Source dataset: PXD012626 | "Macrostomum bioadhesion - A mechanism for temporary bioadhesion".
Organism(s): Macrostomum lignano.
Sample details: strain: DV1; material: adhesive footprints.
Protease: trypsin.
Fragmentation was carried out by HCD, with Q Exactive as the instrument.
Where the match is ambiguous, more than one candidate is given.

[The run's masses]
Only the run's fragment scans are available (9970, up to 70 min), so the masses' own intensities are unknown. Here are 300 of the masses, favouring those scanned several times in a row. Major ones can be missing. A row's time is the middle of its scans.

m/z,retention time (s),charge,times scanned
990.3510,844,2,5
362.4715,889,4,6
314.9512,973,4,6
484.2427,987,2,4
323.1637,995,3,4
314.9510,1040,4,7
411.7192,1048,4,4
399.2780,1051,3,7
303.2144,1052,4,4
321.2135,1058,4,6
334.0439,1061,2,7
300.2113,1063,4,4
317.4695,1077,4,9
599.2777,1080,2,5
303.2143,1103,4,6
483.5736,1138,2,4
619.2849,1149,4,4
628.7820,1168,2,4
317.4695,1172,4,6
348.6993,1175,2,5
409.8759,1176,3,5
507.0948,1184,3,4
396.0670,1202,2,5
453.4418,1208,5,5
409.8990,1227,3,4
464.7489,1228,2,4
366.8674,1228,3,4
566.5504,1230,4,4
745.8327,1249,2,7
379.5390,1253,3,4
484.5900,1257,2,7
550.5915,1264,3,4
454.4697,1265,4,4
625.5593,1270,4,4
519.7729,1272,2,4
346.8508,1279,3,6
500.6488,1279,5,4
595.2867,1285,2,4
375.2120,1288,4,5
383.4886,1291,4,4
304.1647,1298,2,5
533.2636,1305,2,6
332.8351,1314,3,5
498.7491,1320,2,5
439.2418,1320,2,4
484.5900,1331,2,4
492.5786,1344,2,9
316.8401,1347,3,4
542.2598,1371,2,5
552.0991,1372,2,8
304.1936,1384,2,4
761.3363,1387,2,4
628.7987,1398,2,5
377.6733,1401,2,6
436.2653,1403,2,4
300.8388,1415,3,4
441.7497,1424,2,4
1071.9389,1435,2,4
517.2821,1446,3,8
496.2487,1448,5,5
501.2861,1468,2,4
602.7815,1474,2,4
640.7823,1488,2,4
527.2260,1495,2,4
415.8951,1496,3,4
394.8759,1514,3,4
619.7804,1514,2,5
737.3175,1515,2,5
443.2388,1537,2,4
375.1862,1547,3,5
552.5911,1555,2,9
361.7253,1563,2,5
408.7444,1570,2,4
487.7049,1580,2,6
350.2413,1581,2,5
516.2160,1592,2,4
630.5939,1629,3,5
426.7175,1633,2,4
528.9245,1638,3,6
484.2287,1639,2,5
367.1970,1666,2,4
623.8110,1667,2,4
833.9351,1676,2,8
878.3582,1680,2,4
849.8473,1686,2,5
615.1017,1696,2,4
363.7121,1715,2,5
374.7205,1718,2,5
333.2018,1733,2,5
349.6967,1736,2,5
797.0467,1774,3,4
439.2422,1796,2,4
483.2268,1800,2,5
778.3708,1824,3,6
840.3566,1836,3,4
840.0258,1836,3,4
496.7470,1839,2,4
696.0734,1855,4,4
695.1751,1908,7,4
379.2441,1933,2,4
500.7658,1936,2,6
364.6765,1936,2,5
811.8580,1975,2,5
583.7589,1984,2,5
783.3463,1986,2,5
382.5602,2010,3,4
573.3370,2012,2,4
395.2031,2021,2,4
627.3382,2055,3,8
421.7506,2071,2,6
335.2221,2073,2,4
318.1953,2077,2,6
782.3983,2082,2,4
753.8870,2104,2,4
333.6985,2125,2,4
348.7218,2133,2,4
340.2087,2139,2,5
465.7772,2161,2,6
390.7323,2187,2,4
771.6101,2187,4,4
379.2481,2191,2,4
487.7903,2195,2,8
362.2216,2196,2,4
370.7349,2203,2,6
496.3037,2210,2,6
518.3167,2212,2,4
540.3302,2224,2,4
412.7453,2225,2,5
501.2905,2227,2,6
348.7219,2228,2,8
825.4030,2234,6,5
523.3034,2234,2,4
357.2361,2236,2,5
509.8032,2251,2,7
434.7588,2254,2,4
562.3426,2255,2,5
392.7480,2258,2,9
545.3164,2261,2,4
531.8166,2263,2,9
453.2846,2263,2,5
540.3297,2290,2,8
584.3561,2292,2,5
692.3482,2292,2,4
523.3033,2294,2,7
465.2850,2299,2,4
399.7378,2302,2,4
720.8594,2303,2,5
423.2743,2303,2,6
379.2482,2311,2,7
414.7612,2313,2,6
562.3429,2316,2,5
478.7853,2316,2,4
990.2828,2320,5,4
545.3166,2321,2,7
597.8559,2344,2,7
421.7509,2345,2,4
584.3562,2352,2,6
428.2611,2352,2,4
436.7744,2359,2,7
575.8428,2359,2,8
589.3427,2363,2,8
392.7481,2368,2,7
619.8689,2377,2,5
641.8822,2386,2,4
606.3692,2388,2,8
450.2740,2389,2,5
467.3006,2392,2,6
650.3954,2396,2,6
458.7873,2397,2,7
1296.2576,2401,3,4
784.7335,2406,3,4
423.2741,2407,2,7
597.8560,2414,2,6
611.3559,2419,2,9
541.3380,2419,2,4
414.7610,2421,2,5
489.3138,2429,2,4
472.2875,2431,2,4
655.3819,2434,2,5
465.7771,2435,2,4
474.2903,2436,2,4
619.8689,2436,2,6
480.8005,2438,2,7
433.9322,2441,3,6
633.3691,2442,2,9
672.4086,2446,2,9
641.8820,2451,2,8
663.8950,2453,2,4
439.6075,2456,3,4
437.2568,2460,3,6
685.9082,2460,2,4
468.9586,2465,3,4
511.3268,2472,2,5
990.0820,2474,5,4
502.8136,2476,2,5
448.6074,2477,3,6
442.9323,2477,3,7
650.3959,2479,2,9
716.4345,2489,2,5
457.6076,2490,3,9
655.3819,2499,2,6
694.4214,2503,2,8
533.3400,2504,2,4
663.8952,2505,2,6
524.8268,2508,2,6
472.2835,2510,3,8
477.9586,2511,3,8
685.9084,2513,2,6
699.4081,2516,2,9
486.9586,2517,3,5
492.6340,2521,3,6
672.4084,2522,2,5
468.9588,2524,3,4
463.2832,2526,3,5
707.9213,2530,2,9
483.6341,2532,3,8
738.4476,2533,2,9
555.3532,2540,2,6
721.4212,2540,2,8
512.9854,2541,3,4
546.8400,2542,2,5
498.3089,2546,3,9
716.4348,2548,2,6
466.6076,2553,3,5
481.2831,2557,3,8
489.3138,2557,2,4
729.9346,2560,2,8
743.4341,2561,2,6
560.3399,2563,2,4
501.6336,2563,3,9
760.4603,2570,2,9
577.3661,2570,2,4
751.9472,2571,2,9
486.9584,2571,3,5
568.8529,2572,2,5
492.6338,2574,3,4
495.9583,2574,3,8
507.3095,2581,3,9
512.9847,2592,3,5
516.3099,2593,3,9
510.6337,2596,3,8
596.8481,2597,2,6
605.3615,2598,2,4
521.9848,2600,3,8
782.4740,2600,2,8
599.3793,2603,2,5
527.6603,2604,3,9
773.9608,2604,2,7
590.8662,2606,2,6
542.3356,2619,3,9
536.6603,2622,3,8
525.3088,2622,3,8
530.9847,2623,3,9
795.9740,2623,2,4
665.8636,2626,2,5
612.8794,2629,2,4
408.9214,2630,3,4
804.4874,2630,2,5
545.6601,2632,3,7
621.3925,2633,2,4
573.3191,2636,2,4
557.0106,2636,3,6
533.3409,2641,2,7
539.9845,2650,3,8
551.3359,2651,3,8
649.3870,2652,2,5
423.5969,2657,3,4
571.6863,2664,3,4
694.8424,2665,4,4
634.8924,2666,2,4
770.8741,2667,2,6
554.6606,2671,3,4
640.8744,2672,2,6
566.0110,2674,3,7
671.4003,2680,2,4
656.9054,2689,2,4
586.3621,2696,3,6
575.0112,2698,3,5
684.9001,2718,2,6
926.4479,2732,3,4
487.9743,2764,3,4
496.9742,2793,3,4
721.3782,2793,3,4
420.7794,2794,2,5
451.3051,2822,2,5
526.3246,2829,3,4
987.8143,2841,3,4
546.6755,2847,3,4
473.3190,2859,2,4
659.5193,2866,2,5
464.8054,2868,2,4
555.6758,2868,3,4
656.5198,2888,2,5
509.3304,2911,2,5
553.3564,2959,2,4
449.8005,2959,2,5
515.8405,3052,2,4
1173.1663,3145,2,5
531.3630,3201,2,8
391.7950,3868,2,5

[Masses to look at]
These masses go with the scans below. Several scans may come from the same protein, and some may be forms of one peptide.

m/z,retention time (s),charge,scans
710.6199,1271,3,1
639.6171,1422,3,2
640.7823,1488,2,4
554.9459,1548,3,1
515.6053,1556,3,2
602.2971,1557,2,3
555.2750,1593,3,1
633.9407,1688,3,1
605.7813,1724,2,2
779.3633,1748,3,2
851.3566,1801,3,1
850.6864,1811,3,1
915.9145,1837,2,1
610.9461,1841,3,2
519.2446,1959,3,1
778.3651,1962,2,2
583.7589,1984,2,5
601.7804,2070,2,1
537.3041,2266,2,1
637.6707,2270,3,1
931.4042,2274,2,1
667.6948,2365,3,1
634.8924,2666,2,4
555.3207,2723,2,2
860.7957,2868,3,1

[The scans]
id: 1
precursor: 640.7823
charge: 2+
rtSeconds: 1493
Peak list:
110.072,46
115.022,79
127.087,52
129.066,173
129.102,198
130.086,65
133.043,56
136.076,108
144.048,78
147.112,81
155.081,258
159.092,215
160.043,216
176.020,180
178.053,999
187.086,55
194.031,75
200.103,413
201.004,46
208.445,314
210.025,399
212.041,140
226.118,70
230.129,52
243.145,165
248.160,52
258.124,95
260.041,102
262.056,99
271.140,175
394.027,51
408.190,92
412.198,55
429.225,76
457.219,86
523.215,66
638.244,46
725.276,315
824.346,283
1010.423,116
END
Peak labels: 200.103 = b3; 725.276 = y6; 824.346 = y7; 159.092 = immonium W; 129.102 = y1-H2O; 271.140 = b4; 129.066 = b2; 243.145 = a4; 1010.423 = y8; 408.190 = y3; 457.219 = b5; 147.112 = y1; 429.225 = a5; 523.215 = y4; 130.086 = y1-NH3; 133.043 = immonium C(cam); 248.160 = y2; 638.244 = y5
Matches:
  AGAAWVSDDC[Carbamidomethyl]TK - 0.99
From: Adhesion protein 1 (A0A411ACX2)

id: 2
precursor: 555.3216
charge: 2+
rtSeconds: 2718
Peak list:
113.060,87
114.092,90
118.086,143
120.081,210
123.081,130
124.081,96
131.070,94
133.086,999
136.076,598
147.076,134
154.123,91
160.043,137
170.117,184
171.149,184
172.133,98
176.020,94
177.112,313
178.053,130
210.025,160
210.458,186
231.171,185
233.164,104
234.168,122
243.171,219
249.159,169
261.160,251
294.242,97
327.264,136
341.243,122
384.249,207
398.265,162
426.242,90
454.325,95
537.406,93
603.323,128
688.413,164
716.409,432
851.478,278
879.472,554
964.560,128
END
Peak labels: 136.076 = immonium Y; 879.472 = b7; 716.409 = b6; 851.478 = a7; 120.081 = immonium F; 231.171 = y2; 688.413 = a6; 118.086 = y1; 603.323 = b5
Matches:
  ADRFLIYLV - 0.75
From: Fibrinogen C-terminal domain-containing protein (BOX15_Mlig031677g3, A0A267DP14), if the peptide is right

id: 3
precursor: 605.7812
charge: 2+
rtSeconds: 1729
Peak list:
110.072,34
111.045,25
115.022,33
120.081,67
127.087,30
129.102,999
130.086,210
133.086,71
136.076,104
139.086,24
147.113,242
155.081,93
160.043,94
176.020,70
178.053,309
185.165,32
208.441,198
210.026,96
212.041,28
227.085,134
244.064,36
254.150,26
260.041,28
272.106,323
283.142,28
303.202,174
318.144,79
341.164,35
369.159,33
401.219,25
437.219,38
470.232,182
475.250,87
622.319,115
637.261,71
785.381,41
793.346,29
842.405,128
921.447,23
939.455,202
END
Peak labels: 129.102 = y1-H2O; 272.106 = b2; 147.113 = y1; 130.086 = y1-NH3; 939.455 = y9; 470.232 = y9++; 303.202 = y3; 842.405 = y8; 622.319 = y6; 136.076 = immonium Y; 155.081 = int(PG); 475.250 = y5; 318.144 = int(PGY); 637.261 = int(PGYFGD); 120.081 = immonium F; 785.381 = y7; 341.164 = a3; 369.159 = b3; 127.087 = int(PG-CO); 921.447 = y9-H2O
Matches:
  C[Pyro-carbamidomethyl]KPGYFGDGVK - 0.75
From: Adhesion protein 1 (A0A411ACX2), if the peptide is right

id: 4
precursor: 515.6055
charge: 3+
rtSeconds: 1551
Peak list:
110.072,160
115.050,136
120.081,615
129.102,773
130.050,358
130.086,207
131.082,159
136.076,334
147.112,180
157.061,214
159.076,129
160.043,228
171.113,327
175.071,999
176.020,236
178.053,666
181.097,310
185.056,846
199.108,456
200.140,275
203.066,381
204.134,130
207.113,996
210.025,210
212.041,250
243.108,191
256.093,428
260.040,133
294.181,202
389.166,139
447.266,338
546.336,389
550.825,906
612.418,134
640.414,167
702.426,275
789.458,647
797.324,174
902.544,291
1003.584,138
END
Peak labels: 175.071 = a2; 550.825 = y11++; 185.056 = b2-H2O; 129.102 = y1-H2O; 789.458 = y8; 199.108 = int(PT); 256.093 = b3-H2O; 546.336 = y5; 203.066 = b2; 447.266 = y4; 171.113 = int(PT-CO); 181.097 = int(PT-H2O); 902.544 = y9; 702.426 = y7; 130.086 = y1-NH3; 243.108 = int(AGN); 147.112 = y1; 131.082 = int(SA-CO); 1003.584 = y10; 159.076 = int(SA)
Matches:
  DSAGNPTLSGVVSGRK - 0.99
From: SUEL-type lectin domain-containing protein (A0A1I8JL43)

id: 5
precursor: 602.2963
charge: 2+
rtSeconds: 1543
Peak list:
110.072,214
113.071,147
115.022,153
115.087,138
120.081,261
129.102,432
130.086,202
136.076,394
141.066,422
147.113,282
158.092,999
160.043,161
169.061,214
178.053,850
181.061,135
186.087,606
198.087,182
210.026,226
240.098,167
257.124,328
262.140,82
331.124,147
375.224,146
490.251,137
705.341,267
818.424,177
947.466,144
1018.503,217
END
Peak labels: 158.092 = a2; 186.087 = b2; 129.102 = y1-H2O; 257.124 = b3; 147.113 = y1; 705.341 = y6; 1018.503 = y9; 169.061 = b2-NH3; 130.086 = y1-NH3; 818.424 = y7; 240.098 = b3-NH3; 331.124 = int(SQD); 375.224 = y3; 947.466 = y8; 490.251 = y4; 262.140 = y2
Matches:
  NAAELSQDLDK - 0.99
From: Uncharacterized protein (BOX15_Mlig030015g1, A0A267EJ55)

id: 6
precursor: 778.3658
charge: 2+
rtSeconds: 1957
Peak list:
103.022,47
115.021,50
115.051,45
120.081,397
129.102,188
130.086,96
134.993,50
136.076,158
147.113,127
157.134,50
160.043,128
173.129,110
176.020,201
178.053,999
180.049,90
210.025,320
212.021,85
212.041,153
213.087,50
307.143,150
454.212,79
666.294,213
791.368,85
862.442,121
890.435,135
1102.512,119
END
Peak labels: 120.081 = immonium F; 666.294 = y5; 129.102 = y1-H2O; 136.076 = immonium Y; 307.143 = y2; 890.435 = b7; 147.113 = y1; 862.442 = a7; 1102.512 = b9; 130.086 = y1-NH3; 791.368 = b6; 454.212 = y3
Matches:
  DRELYNVPDFC[Carbamidomethyl]K - 0.90
From: Protein virilizer (A0A1I8G339)

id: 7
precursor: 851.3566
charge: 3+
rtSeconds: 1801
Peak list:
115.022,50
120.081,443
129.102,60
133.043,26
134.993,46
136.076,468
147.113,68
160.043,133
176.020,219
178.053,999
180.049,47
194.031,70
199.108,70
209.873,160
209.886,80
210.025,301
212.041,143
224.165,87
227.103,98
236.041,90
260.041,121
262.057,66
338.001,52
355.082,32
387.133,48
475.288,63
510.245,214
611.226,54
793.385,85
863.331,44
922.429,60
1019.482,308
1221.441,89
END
Peak labels: 136.076 = immonium Y; 120.081 = immonium F; 1019.482 = y9; 510.245 = y9++; 1221.441 = b11; 793.385 = y7; 147.113 = y1; 475.288 = y4; 922.429 = y8; 129.102 = y1-H2O; 611.226 = b11++; 387.133 = int(PEC[Carbamidomethyl]); 863.331 = b8; 133.043 = immonium C(cam)
Matches:
  ARGDTC[Carbamidomethyl]SDENDYFPEC[Carbamidomethyl]SASQLK via the M+2 peak - 0.90
From: Adhesion protein 1 (A0A411ACX2)

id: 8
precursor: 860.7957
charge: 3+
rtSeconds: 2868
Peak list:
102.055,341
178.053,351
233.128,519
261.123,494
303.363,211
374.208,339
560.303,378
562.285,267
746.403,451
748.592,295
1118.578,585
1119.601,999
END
Peak labels: 1119.601 = y10; 1118.578 = b10; 233.128 = int(PY-CO); 261.123 = int(PY); 746.403 = y7; 560.303 = y10++; 102.055 = immonium E; 374.208 = int(PYI); 562.285 = y5
Matches:
  LRSFSIDGLEVLEPYIALQASEK via the M+2 peak - 0.60
From: Fibrinogen C-terminal domain-containing protein (BOX15_Mlig031677g3, A0A267DP14), if the peptide is right

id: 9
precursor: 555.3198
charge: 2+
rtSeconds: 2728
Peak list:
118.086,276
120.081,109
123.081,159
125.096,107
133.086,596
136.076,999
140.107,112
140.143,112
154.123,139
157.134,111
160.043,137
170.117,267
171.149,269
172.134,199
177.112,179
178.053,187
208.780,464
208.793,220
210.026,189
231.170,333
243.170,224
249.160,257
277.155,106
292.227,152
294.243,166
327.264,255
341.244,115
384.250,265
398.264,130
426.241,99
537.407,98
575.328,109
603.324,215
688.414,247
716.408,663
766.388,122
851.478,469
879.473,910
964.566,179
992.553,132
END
Peak labels: 136.076 = immonium Y; 879.473 = b7; 716.408 = b6; 851.478 = a7; 231.170 = y2; 118.086 = y1; 688.414 = a6; 603.324 = b5; 964.566 = a8; 992.553 = b8; 575.328 = a5; 120.081 = immonium F
Matches:
  ADRFLIYLV - 0.70
From: Fibrinogen C-terminal domain-containing protein (BOX15_Mlig031677g3, A0A267DP14), if the peptide is right

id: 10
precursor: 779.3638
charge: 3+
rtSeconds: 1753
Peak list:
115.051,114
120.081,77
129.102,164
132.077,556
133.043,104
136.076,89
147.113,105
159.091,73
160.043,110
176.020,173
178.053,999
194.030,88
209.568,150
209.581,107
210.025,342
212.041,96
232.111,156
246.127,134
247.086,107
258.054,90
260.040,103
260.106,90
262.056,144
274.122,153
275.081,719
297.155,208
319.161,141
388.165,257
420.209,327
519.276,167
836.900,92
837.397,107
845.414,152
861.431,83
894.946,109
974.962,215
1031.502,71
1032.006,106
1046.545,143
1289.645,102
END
Peak labels: 275.081 = b2; 420.209 = y4; 388.165 = b3; 974.962 = y18++; 519.276 = y5; 129.102 = y1-H2O; 232.111 = int(C[Carbamidomethyl]V-CO); 274.122 = int(C[Carbamidomethyl]I); 845.414 = y16++; 1046.545 = y10; 319.161 = y3; 246.127 = int(C[Carbamidomethyl]I-CO); 894.946 = y17++; 247.086 = a2; 837.397 = y16-NH3++ 13C; 1032.006 = y19++ 13C; 147.113 = y1; 133.043 = immonium C(cam); 1289.645 = y12; 836.900 = y16-NH3++; 258.054 = b2-NH3; 260.106 = int(C[Carbamidomethyl]V); 861.431 = y8; 159.091 = immonium W; 1031.502 = y19++
Matches:
  NC[Carbamidomethyl]IC[Carbamidomethyl]VQNSAGWGKNEVVTGDK - 0.99
From: SUEL-type lectin domain-containing protein (A0A1I8JL43)

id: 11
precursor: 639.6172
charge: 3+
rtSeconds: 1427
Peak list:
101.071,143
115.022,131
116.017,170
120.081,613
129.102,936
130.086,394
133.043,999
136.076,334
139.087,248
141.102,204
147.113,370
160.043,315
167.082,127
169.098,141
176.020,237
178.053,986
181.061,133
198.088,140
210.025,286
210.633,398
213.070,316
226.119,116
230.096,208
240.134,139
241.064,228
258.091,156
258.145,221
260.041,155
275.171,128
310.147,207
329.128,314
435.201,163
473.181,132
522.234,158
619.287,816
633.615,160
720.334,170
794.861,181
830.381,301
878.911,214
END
Peak labels: 133.043 = a1; 129.102 = y1-H2O; 619.287 = y5; 120.081 = immonium F; 130.086 = y1-NH3; 147.113 = y1; 136.076 = immonium Y; 329.128 = b3; 830.381 = y14++; 258.145 = y2-NH3; 878.911 = y15++; 230.096 = a2; 310.147 = y5++; 141.102 = int(PA-CO); 794.861 = y13++; 720.334 = y6; 435.201 = y3; 633.615 = prec-H2O+++; 522.234 = y4; 258.091 = b2; 101.071 = immonium Q; 169.098 = int(PA); 473.181 = int(PSC[Carbamidomethyl]Q); 275.171 = y2
Matches:
  C[Carbamidomethyl]PANSRYSFNTPSC[Carbamidomethyl]QK - 0.99
From: Adhesion protein 1 (A0A411ACX2)

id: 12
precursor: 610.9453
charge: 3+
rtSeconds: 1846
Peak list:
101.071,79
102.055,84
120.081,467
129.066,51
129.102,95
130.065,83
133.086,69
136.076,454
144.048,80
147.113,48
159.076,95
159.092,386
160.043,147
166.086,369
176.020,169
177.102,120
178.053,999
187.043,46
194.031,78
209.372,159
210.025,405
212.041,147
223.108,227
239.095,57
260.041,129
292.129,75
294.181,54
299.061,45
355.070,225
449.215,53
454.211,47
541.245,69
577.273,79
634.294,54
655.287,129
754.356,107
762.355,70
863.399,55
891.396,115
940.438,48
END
Peak labels: 120.081 = immonium F; 136.076 = immonium Y; 159.092 = immonium W; 655.287 = y5; 891.396 = b7; 754.356 = y6; 129.102 = y1-H2O; 102.055 = immonium E; 101.071 = immonium Q; 577.273 = b4; 762.355 = b6; 541.245 = y4; 863.399 = a7; 294.181 = y2; 634.294 = b5; 449.215 = b3; 940.438 = y7; 147.113 = y1; 454.211 = y3
Matches:
  RYEQGQEWVNSC[Carbamidomethyl]FK - 0.99
From: SUEL-type lectin domain-containing protein (A0A1I8JL43)

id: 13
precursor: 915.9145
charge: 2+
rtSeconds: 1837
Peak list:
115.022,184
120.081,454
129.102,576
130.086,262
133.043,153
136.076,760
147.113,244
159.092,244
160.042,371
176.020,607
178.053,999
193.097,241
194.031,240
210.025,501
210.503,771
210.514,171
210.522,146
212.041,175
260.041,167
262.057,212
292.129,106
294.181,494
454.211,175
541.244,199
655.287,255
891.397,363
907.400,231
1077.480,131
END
Same neutral mass as scan 12, at another charge and at about the same time. Shared peaks include scan 12's b7, y1, y2, y3, y4 and y5.
Peak labels: 136.076 = immonium Y; 129.102 = y1-H2O; 294.181 = y2; 120.081 = immonium F; 891.397 = b7; 130.086 = y1-NH3; 655.287 = y5; 147.113 = y1; 159.092 = immonium W; 907.400 = prec-NH3++; 541.244 = y4; 454.211 = y3; 133.043 = immonium C(cam); 1077.480 = b8
Matches:
  RYEQGQEWVNSC[Carbamidomethyl]FK - 0.99
From: SUEL-type lectin domain-containing protein (A0A1I8JL43)

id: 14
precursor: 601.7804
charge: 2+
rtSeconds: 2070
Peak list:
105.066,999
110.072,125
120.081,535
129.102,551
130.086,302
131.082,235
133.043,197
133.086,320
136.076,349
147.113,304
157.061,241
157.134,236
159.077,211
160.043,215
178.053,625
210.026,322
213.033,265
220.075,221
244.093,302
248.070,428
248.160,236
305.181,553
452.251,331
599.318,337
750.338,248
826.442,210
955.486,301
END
Peak labels: 305.181 = y3; 129.102 = y1-H2O; 120.081 = immonium F; 248.070 = b2; 599.318 = y5; 452.251 = y4; 147.113 = y1; 130.086 = y1-NH3; 244.093 = int(EN); 955.486 = y8; 248.160 = y2; 131.082 = int(GT-CO); 220.075 = a2; 159.077 = int(GT); 826.442 = y7; 133.043 = immonium C(cam)
Matches:
  SC[Carbamidomethyl]ENLFFGTK - 0.98
From: VWFD domain-containing protein (BOX15_Mlig022069g3, A0A267FZY8)

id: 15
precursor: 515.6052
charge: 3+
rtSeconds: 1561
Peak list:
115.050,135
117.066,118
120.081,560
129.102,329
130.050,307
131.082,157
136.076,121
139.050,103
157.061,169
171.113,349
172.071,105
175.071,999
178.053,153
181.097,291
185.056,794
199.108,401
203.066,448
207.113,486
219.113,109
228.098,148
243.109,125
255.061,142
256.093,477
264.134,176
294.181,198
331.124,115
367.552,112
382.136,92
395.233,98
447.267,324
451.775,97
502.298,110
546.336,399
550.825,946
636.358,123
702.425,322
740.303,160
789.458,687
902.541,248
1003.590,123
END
Same precursor as scan 4 and at about the same time. Recurring here: that scan's b2, y4, y5, y7, y8, y9, y10 and y11++.
Peak labels: 175.071 = a2; 550.825 = y11++; 185.056 = b2-H2O; 789.458 = y8; 256.093 = b3-H2O; 203.066 = b2; 199.108 = int(PT); 546.336 = y5; 171.113 = int(PT-CO); 129.102 = y1-H2O; 447.267 = y4; 702.425 = y7; 181.097 = int(PT-H2O); 902.541 = y9; 243.109 = int(AGN); 636.358 = y13++; 1003.590 = y10; 331.124 = b4; 502.298 = y10++; 172.071 = int(GN); 395.233 = y8++; 451.775 = y9++
Matches:
  DSAGNPTLSGVVSGRK - 0.99
From: SUEL-type lectin domain-containing protein (A0A1I8JL43)

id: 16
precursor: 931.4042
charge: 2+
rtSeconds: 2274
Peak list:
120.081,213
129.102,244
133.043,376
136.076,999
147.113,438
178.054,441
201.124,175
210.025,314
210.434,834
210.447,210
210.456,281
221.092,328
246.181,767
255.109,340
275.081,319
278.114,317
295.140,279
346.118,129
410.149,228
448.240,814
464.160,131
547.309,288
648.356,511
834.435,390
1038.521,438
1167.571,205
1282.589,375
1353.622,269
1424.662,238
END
Peak labels: 136.076 = immonium Y; 448.240 = y4; 246.181 = y2; 648.356 = y6; 1038.521 = y9; 147.113 = y1; 834.435 = y7; 133.043 = immonium C(cam); 1282.589 = y11; 221.092 = b2; 275.081 = int(GGC[Carbamidomethyl]); 278.114 = b3; 547.309 = y5; 1353.622 = y12; 129.102 = y1-H2O; 1424.662 = y13; 120.081 = immonium F; 1167.571 = y10; 201.124 = int(TV); 346.118 = int(GGC[Carbamidomethyl]A)
Matches:
  YGGC[Carbamidomethyl]AADEGFWTVSDVK - 0.99
From: Fibrinogen C-terminal domain-containing protein (BOX15_Mlig031677g3, A0A267DP14)

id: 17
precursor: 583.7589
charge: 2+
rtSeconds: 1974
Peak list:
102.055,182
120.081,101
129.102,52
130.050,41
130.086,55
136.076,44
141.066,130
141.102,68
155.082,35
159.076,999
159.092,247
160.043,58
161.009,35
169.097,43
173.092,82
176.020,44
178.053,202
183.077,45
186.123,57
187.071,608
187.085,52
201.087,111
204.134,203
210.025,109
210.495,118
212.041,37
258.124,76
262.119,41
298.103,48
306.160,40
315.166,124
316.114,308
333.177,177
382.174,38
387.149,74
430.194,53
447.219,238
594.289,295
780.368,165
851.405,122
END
Peak labels: 159.076 = a2; 187.071 = b2; 316.114 = b3; 102.055 = a1; 780.368 = y8; 851.405 = y9; 201.087 = int(EA); 120.081 = immonium F; 173.092 = int(EA-CO); 387.149 = b4; 298.103 = b3-H2O; 183.077 = int(EA-H2O); 382.174 = y8-NH3++
Matches:
  EGEAAGGDASFR - 0.25
From: ANK_REP_REGION domain-containing protein (A0A1I8JR76), if the peptide is right

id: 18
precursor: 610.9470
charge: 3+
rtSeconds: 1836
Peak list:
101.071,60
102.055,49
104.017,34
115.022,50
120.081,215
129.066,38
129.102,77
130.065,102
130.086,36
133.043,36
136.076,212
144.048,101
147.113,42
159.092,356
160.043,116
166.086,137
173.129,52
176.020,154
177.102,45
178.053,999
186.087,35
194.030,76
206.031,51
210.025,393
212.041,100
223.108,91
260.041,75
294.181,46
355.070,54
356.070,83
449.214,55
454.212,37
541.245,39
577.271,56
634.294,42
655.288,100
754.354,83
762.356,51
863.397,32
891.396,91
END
The same neutral mass as scan 13, at another charge and at about the same time. The peaks in common include that scan's b7, y1, y2, y3, y4 and y5.
Peak labels: 159.092 = immonium W; 120.081 = immonium F; 136.076 = immonium Y; 655.288 = y5; 891.396 = b7; 754.354 = y6; 129.102 = y1-H2O; 101.071 = immonium Q; 577.271 = b4; 449.214 = b3; 762.356 = b6; 102.055 = immonium E; 294.181 = y2; 634.294 = b5; 147.113 = y1; 541.245 = y4; 454.212 = y3; 133.043 = immonium C(cam); 130.086 = y1-NH3; 863.397 = a7
Matches:
  RYEQGQEWVNSC[Carbamidomethyl]FK - 0.99
From: SUEL-type lectin domain-containing protein (A0A1I8JL43)

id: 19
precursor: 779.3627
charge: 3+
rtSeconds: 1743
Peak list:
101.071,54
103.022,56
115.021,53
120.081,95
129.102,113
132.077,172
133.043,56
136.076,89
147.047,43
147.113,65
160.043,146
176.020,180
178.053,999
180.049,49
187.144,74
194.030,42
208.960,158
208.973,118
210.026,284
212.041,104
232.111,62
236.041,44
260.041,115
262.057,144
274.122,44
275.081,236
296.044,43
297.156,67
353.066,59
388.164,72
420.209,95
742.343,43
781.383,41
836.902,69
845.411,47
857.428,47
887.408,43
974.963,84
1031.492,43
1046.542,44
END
The same precursor as scan 10 and at about the same time. Recurring here: scan 10's b2, b3, y1, y4, y10, y16++ and y18++.
Peak labels: 275.081 = b2; 129.102 = y1-H2O; 420.209 = y4; 974.963 = y18++; 388.164 = b3; 836.902 = y16-NH3++; 147.113 = y1; 133.043 = immonium C(cam); 101.071 = immonium Q; 845.411 = y16++; 1046.542 = y10; 781.383 = y15++
Matches:
  NC[Carbamidomethyl]IC[Carbamidomethyl]VQNSAGWGKNEVVTGDK - 0.90
From: SUEL-type lectin domain-containing protein (A0A1I8JL43)

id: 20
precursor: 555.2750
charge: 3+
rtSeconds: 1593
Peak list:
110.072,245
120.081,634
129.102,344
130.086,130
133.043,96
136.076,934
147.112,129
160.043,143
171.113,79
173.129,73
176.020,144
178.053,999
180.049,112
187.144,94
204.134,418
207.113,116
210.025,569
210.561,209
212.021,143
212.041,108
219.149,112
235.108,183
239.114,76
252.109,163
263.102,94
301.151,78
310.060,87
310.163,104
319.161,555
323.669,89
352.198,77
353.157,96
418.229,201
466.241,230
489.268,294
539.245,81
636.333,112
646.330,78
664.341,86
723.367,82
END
Peak labels: 136.076 = immonium Y; 120.081 = immonium F; 319.161 = y3; 204.134 = y2; 129.102 = y1-H2O; 489.268 = y5; 110.072 = immonium H; 466.241 = b4; 418.229 = y4; 235.108 = int(SF); 252.109 = int(HN); 130.086 = y1-NH3; 147.112 = y1; 207.113 = int(SF-CO); 636.333 = y6; 353.157 = int(THN); 187.144 = a2; 323.669 = b6-H2O++; 664.341 = b6; 723.367 = y7; 171.113 = int(AV); 301.151 = y3-H2O; 646.330 = b6-H2O; 352.198 = b3; 239.114 = int(TH)
Matches:
  ITHNPTYNSFAVN[Deamidated]GK - 0.99
From: Fibrinogen C-terminal domain-containing protein (A0A1I8J3T0)

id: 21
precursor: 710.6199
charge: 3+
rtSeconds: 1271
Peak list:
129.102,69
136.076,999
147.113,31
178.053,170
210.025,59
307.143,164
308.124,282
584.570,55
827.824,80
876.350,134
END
Peak labels: 136.076 = immonium Y; 308.124 = b3; 307.143 = y2; 876.350 = y15++; 827.824 = y14++; 129.102 = y1-H2O; 147.113 = y1
Matches:
  SGYAPTGDDGRC[Carbamidomethyl]EDVNEC[Carbamidomethyl]K - 0.90
From: a variant or close relative of Adhesion protein 1 (A0A411ACX2)

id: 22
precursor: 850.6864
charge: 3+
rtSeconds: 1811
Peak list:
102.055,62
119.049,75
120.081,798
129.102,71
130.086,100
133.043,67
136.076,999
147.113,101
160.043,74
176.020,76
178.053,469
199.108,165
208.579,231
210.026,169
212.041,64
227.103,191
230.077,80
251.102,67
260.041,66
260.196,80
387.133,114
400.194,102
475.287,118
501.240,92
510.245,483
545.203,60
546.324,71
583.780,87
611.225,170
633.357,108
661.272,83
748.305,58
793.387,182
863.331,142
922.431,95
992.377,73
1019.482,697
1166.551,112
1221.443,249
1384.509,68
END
Peak labels: 136.076 = immonium Y; 120.081 = immonium F; 1019.482 = y9; 510.245 = y9++; 1221.443 = b11; 227.103 = int(PE); 793.387 = y7; 611.225 = b11++; 199.108 = int(PE-CO); 863.331 = b8; 475.287 = y4; 387.133 = int(PEC[Carbamidomethyl]); 1166.551 = y10; 633.357 = y6; 400.194 = b4; 147.113 = y1; 130.086 = y1-NH3; 922.431 = y8; 501.240 = b5; 583.780 = y10++; 661.272 = b6; 230.077 = int(ND); 260.196 = y2; 992.377 = b9; 129.102 = y1-H2O; 546.324 = y5; 1384.509 = b12; 133.043 = immonium C(cam); 102.055 = immonium E; 545.203 = b10-NH3++; 748.305 = b7
Matches:
  ARGDTC[Carbamidomethyl]SDENDYFPEC[Carbamidomethyl]SASQLK - 0.99
From: Adhesion protein 1 (A0A411ACX2)

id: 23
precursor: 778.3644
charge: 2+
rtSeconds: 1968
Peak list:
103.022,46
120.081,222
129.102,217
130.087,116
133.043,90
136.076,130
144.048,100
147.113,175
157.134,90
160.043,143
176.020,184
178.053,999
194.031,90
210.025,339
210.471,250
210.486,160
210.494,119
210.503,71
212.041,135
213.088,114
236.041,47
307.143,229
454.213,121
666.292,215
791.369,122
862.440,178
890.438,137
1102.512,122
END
The same precursor as scan 6 and at about the same time. The peaks in common include that scan's b6, b7, b9, y1, y2, y3 and y5.
Peak labels: 307.143 = y2; 120.081 = immonium F; 129.102 = y1-H2O; 666.292 = y5; 862.440 = a7; 147.113 = y1; 890.438 = b7; 136.076 = immonium Y; 791.369 = b6; 1102.512 = b9; 454.213 = y3; 130.087 = y1-NH3; 133.043 = immonium C(cam)
Matches:
  DRELYNVPDFC[Carbamidomethyl]K - 0.90
From: Protein virilizer (A0A1I8G339)

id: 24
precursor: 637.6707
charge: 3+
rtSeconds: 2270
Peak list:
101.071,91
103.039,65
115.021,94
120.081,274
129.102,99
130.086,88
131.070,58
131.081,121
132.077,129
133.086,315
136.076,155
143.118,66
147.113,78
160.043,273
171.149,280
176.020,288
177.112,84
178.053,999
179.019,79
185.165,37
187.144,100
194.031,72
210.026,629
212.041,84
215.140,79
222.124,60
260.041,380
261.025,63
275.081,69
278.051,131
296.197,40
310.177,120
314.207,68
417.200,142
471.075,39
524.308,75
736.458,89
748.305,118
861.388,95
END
Peak labels: 136.076 = immonium Y; 131.081 = a2; 310.177 = y2; 748.305 = b7; 129.102 = y1-H2O; 861.388 = b8; 101.071 = immonium Q; 736.458 = y6; 130.086 = y1-NH3; 147.113 = y1; 524.308 = y4
Matches:
  SAC[Carbamidomethyl]RTDGLQSVVITLYK - 0.90
From: SUEL-type lectin domain-containing protein (BOX15_Mlig001823g1, A0A267F0C0)

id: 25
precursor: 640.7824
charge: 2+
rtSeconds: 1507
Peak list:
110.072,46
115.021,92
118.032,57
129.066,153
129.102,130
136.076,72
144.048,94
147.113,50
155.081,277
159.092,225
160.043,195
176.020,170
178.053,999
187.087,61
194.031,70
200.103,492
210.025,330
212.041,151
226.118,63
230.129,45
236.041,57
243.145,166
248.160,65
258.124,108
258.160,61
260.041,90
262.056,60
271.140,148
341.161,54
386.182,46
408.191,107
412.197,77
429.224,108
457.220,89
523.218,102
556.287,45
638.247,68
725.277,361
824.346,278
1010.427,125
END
Same precursor as scan 1 and at about the same time. Recurring here: that scan's y1, y2, y3, y4, y5, y6, y7 and y8.
Peak labels: 200.103 = b3; 725.277 = y6; 824.346 = y7; 159.092 = immonium W; 243.145 = a4; 129.066 = b2; 271.140 = b4; 129.102 = y1-H2O; 1010.427 = y8; 429.224 = a5; 408.191 = y3; 523.218 = y4; 457.220 = b5; 638.247 = y5; 248.160 = y2; 147.113 = y1; 386.182 = int(GAAW); 556.287 = b6
Matches:
  AGAAWVSDDC[Carbamidomethyl]TK - 0.99
From: Adhesion protein 1 (A0A411ACX2)

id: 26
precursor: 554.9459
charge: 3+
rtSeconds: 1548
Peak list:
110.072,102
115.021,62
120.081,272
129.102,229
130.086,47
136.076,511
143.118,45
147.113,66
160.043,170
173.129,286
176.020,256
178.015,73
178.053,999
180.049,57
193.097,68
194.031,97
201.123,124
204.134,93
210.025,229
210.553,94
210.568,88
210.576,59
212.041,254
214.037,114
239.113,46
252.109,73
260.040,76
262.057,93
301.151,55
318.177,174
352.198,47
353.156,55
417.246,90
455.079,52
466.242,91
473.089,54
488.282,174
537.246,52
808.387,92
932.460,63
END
Relative to scan 20, the neutral mass is about 0.99 Da lighter. Recurring here: that scan's b3, b4, y1 and y2. Moved by the same mass: that scan's y3 to 318.177, y4 to 417.246, y5 to 488.282.
Peak labels: 136.076 = immonium Y; 120.081 = immonium F; 129.102 = y1-H2O; 318.177 = y3; 488.282 = y5; 110.072 = immonium H; 204.134 = y2; 466.242 = b4; 417.246 = y4; 147.113 = y1; 301.151 = y3-NH3; 353.156 = int(THN); 130.086 = y1-NH3; 352.198 = b3
Matches:
  ITHNPTYNSFAVNGK - 0.99
From: Fibrinogen C-terminal domain-containing protein (A0A1I8J3T0)

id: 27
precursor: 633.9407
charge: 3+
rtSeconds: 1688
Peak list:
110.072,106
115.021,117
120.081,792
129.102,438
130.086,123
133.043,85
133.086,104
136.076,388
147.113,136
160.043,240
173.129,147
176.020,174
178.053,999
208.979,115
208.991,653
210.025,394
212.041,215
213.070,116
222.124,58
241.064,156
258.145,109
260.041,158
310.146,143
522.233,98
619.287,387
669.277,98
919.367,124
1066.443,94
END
Peak labels: 120.081 = immonium F; 129.102 = y1-H2O; 136.076 = immonium Y; 619.287 = y5; 241.064 = b2; 310.146 = y5++; 147.113 = y1; 919.367 = b8; 130.086 = y1-NH3; 213.070 = a2; 258.145 = y2-NH3; 669.277 = b6; 522.233 = y4; 1066.443 = b9; 133.043 = immonium C(cam)
Matches:
  C[Pyro-carbamidomethyl]PANSRYSFNTPSC[Carbamidomethyl]QK - 0.40
From: Adhesion protein 1 (A0A411ACX2), if the peptide is right

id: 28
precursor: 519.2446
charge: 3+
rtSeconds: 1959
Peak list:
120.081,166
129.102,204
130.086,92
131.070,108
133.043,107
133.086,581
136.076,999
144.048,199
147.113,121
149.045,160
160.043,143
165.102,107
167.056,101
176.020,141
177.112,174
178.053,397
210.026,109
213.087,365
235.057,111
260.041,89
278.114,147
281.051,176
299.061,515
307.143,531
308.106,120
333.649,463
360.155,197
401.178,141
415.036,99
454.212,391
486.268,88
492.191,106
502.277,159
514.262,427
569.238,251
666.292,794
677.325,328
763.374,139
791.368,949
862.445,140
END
Same neutral mass as scan 23, in a different charge state and at about the same time. Shared peaks include that scan's b6, y1, y2, y3 and y5.
Peak labels: 136.076 = immonium Y; 791.368 = b6; 666.292 = y5; 307.143 = y2; 333.649 = y5++; 514.262 = b4; 454.212 = y3; 213.087 = int(PD); 677.325 = b5; 569.238 = y4; 129.102 = y1-H2O; 360.155 = int(PDF); 120.081 = immonium F; 278.114 = int(YN); 401.178 = b3; 763.374 = a6; 147.113 = y1; 308.106 = int(FC[Carbamidomethyl]); 133.043 = immonium C(cam); 130.086 = y1-NH3; 486.268 = a4
Matches:
  DRELYNVPDFC[Carbamidomethyl]K - 0.99
From: Protein virilizer (A0A1I8G339)

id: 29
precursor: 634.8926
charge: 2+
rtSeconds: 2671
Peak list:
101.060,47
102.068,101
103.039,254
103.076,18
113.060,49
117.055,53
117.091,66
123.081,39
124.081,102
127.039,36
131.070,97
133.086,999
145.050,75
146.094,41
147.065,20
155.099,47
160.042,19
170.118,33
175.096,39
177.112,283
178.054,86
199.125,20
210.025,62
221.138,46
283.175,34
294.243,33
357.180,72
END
Peak labels: none made
Matches: unidentified

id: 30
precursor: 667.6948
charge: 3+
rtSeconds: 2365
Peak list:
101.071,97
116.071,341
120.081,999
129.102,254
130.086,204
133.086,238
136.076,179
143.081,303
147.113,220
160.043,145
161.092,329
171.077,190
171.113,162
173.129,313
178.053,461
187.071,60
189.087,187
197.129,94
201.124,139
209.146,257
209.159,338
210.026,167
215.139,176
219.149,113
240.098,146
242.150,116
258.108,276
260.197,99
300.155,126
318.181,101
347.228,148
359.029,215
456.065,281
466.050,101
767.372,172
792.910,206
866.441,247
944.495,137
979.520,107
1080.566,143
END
Peak labels: 120.081 = immonium F; 129.102 = y1-H2O; 147.113 = y1; 792.910 = y13++; 130.086 = y1-NH3; 136.076 = immonium Y; 215.139 = y4-NH3++; 171.113 = b2; 347.228 = y3; 944.495 = y16++; 318.181 = b3; 260.197 = y2
Matches:
  IGFVEYTDRPYTIVSLK - 0.90
From: VWFA domain-containing protein (BOX15_Mlig004350g1, A0A267EG50)

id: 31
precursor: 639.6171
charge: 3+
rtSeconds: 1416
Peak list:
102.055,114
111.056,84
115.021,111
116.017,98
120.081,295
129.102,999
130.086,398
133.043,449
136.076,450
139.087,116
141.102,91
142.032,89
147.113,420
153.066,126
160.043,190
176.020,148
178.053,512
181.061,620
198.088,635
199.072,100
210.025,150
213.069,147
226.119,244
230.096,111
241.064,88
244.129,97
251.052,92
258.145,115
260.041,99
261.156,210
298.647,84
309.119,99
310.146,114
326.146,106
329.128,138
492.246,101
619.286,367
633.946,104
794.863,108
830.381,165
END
Same precursor as scan 11 and at about the same time. Shared peaks include scan 11's b3, y1, y5, y5++, y13++ and y14++.
Peak labels: 129.102 = y1-H2O; 136.076 = immonium Y; 133.043 = a1; 147.113 = y1; 130.086 = y1-NH3; 619.286 = y5; 120.081 = immonium F; 830.381 = y14++; 329.128 = b3; 258.145 = y2-NH3; 310.146 = y5++; 230.096 = a2; 794.863 = y13++; 633.946 = prec-NH3+++
Matches:
  C[Carbamidomethyl]PANSRYSFNTPSC[Carbamidomethyl]QK - 0.90
From: Adhesion protein 1 (A0A411ACX2)

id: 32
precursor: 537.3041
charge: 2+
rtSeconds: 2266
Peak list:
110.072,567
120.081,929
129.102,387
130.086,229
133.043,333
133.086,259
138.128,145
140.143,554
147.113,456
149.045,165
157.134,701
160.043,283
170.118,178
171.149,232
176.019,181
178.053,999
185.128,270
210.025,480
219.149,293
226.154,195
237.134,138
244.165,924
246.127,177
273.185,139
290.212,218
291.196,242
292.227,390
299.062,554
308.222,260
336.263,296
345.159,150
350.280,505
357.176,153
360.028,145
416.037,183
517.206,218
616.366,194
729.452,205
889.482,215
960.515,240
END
Peak labels: 157.134 = a2; 147.113 = y1; 129.102 = y1-H2O; 133.043 = immonium C(cam); 185.128 = b2; 960.515 = y8; 130.086 = y1-NH3; 889.482 = y7; 729.452 = y6; 616.366 = y5; 345.159 = b3
Matches:
  LAC[Carbamidomethyl]LQDILK - 0.99
From: SUEL-type lectin domain-containing protein (BOX15_Mlig034414g1, A0A267FPS5)

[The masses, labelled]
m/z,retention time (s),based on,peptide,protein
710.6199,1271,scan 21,SGYAPTGDDGRC[Carbamidomethyl]EDVNEC[Carbamidomethyl]K,a variant or close relative of Adhesion protein 1 (A0A411ACX2)
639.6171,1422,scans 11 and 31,C[Carbamidomethyl]PANSRYSFNTPSC[Carbamidomethyl]QK,Adhesion protein 1 (A0A411ACX2)
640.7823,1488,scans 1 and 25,AGAAWVSDDC[Carbamidomethyl]TK,Adhesion protein 1 (A0A411ACX2)
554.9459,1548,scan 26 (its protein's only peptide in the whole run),ITHNPTYNSFAVNGK,Fibrinogen C-terminal domain-containing protein (A0A1I8J3T0) (rests on one peptide)
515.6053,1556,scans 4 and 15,DSAGNPTLSGVVSGRK,SUEL-type lectin domain-containing protein (A0A1I8JL43)
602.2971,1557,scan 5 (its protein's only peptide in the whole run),NAAELSQDLDK,Uncharacterized protein (A0A267EJ55) (rests on one peptide)
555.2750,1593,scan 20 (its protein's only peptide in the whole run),ITHNPTYNSFAVN[Deamidated]GK,Fibrinogen C-terminal domain-containing protein (A0A1I8J3T0) (rests on one peptide)
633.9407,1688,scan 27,C[Pyro-carbamidomethyl]PANSRYSFNTPSC[Carbamidomethyl]QK (only a guess),"Adhesion protein 1 (A0A411ACX2), if the peptide is right"
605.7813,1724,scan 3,C[Pyro-carbamidomethyl]KPGYFGDGVK (uncertain),"Adhesion protein 1 (A0A411ACX2), if the peptide is right"
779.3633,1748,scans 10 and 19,NC[Carbamidomethyl]IC[Carbamidomethyl]VQNSAGWGKNEVVTGDK,SUEL-type lectin domain-containing protein (A0A1I8JL43)
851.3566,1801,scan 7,ARGDTC[Carbamidomethyl]SDENDYFPEC[Carbamidomethyl]SASQLK via the M+2 peak,Adhesion protein 1 (A0A411ACX2)
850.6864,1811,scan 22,ARGDTC[Carbamidomethyl]SDENDYFPEC[Carbamidomethyl]SASQLK,Adhesion protein 1 (A0A411ACX2)
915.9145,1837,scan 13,RYEQGQEWVNSC[Carbamidomethyl]FK,SUEL-type lectin domain-containing protein (A0A1I8JL43)
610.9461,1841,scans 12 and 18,RYEQGQEWVNSC[Carbamidomethyl]FK,SUEL-type lectin domain-containing protein (A0A1I8JL43)
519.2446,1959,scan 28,DRELYNVPDFC[Carbamidomethyl]K,Protein virilizer (A0A1I8G339)
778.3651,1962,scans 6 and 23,DRELYNVPDFC[Carbamidomethyl]K,Protein virilizer (A0A1I8G339)
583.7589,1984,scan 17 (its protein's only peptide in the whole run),EGEAAGGDASFR (only a guess),"ANK_REP_REGION domain-containing protein (A0A1I8JR76), if the peptide is right (rests on one peptide)"
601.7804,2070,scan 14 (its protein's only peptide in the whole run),SC[Carbamidomethyl]ENLFFGTK,VWFD domain-containing protein (A0A267FZY8) (rests on one peptide)
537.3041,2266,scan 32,LAC[Carbamidomethyl]LQDILK,SUEL-type lectin domain-containing protein (A0A267FPS5)
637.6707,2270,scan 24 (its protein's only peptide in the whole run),SAC[Carbamidomethyl]RTDGLQSVVITLYK,SUEL-type lectin domain-containing protein (A0A267F0C0) (rests on one peptide)
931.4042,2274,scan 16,YGGC[Carbamidomethyl]AADEGFWTVSDVK,Fibrinogen C-terminal domain-containing protein (A0A267DP14)
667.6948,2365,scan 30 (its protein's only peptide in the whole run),IGFVEYTDRPYTIVSLK,VWFA domain-containing protein (A0A267EG50) (rests on one peptide)
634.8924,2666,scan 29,"probably an ethoxylated polymer, in a series 44.026 Da apart in neutral mass",-
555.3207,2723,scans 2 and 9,ADRFLIYLV (uncertain),"Fibrinogen C-terminal domain-containing protein (A0A267DP14), if the peptide is right"
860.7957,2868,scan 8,LRSFSIDGLEVLEPYIALQASEK via the M+2 peak (uncertain),"Fibrinogen C-terminal domain-containing protein (A0A267DP14), if the peptide is right"

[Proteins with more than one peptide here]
- Scans 1, 7, 11, 21, 22, 25 and 31: 4 peptides of Adhesion protein 1 (A0A411ACX2) or of its close relatives. Scans 3 and 27 may belong here too.
- Scans 4, 10, 12, 13, 15, 18 and 19: 3 peptides of SUEL-type lectin domain-containing protein (A0A1I8JL43). These scans cover residues 3549-3569, 3592-3605 and 3652-3667 of its 4266 residues.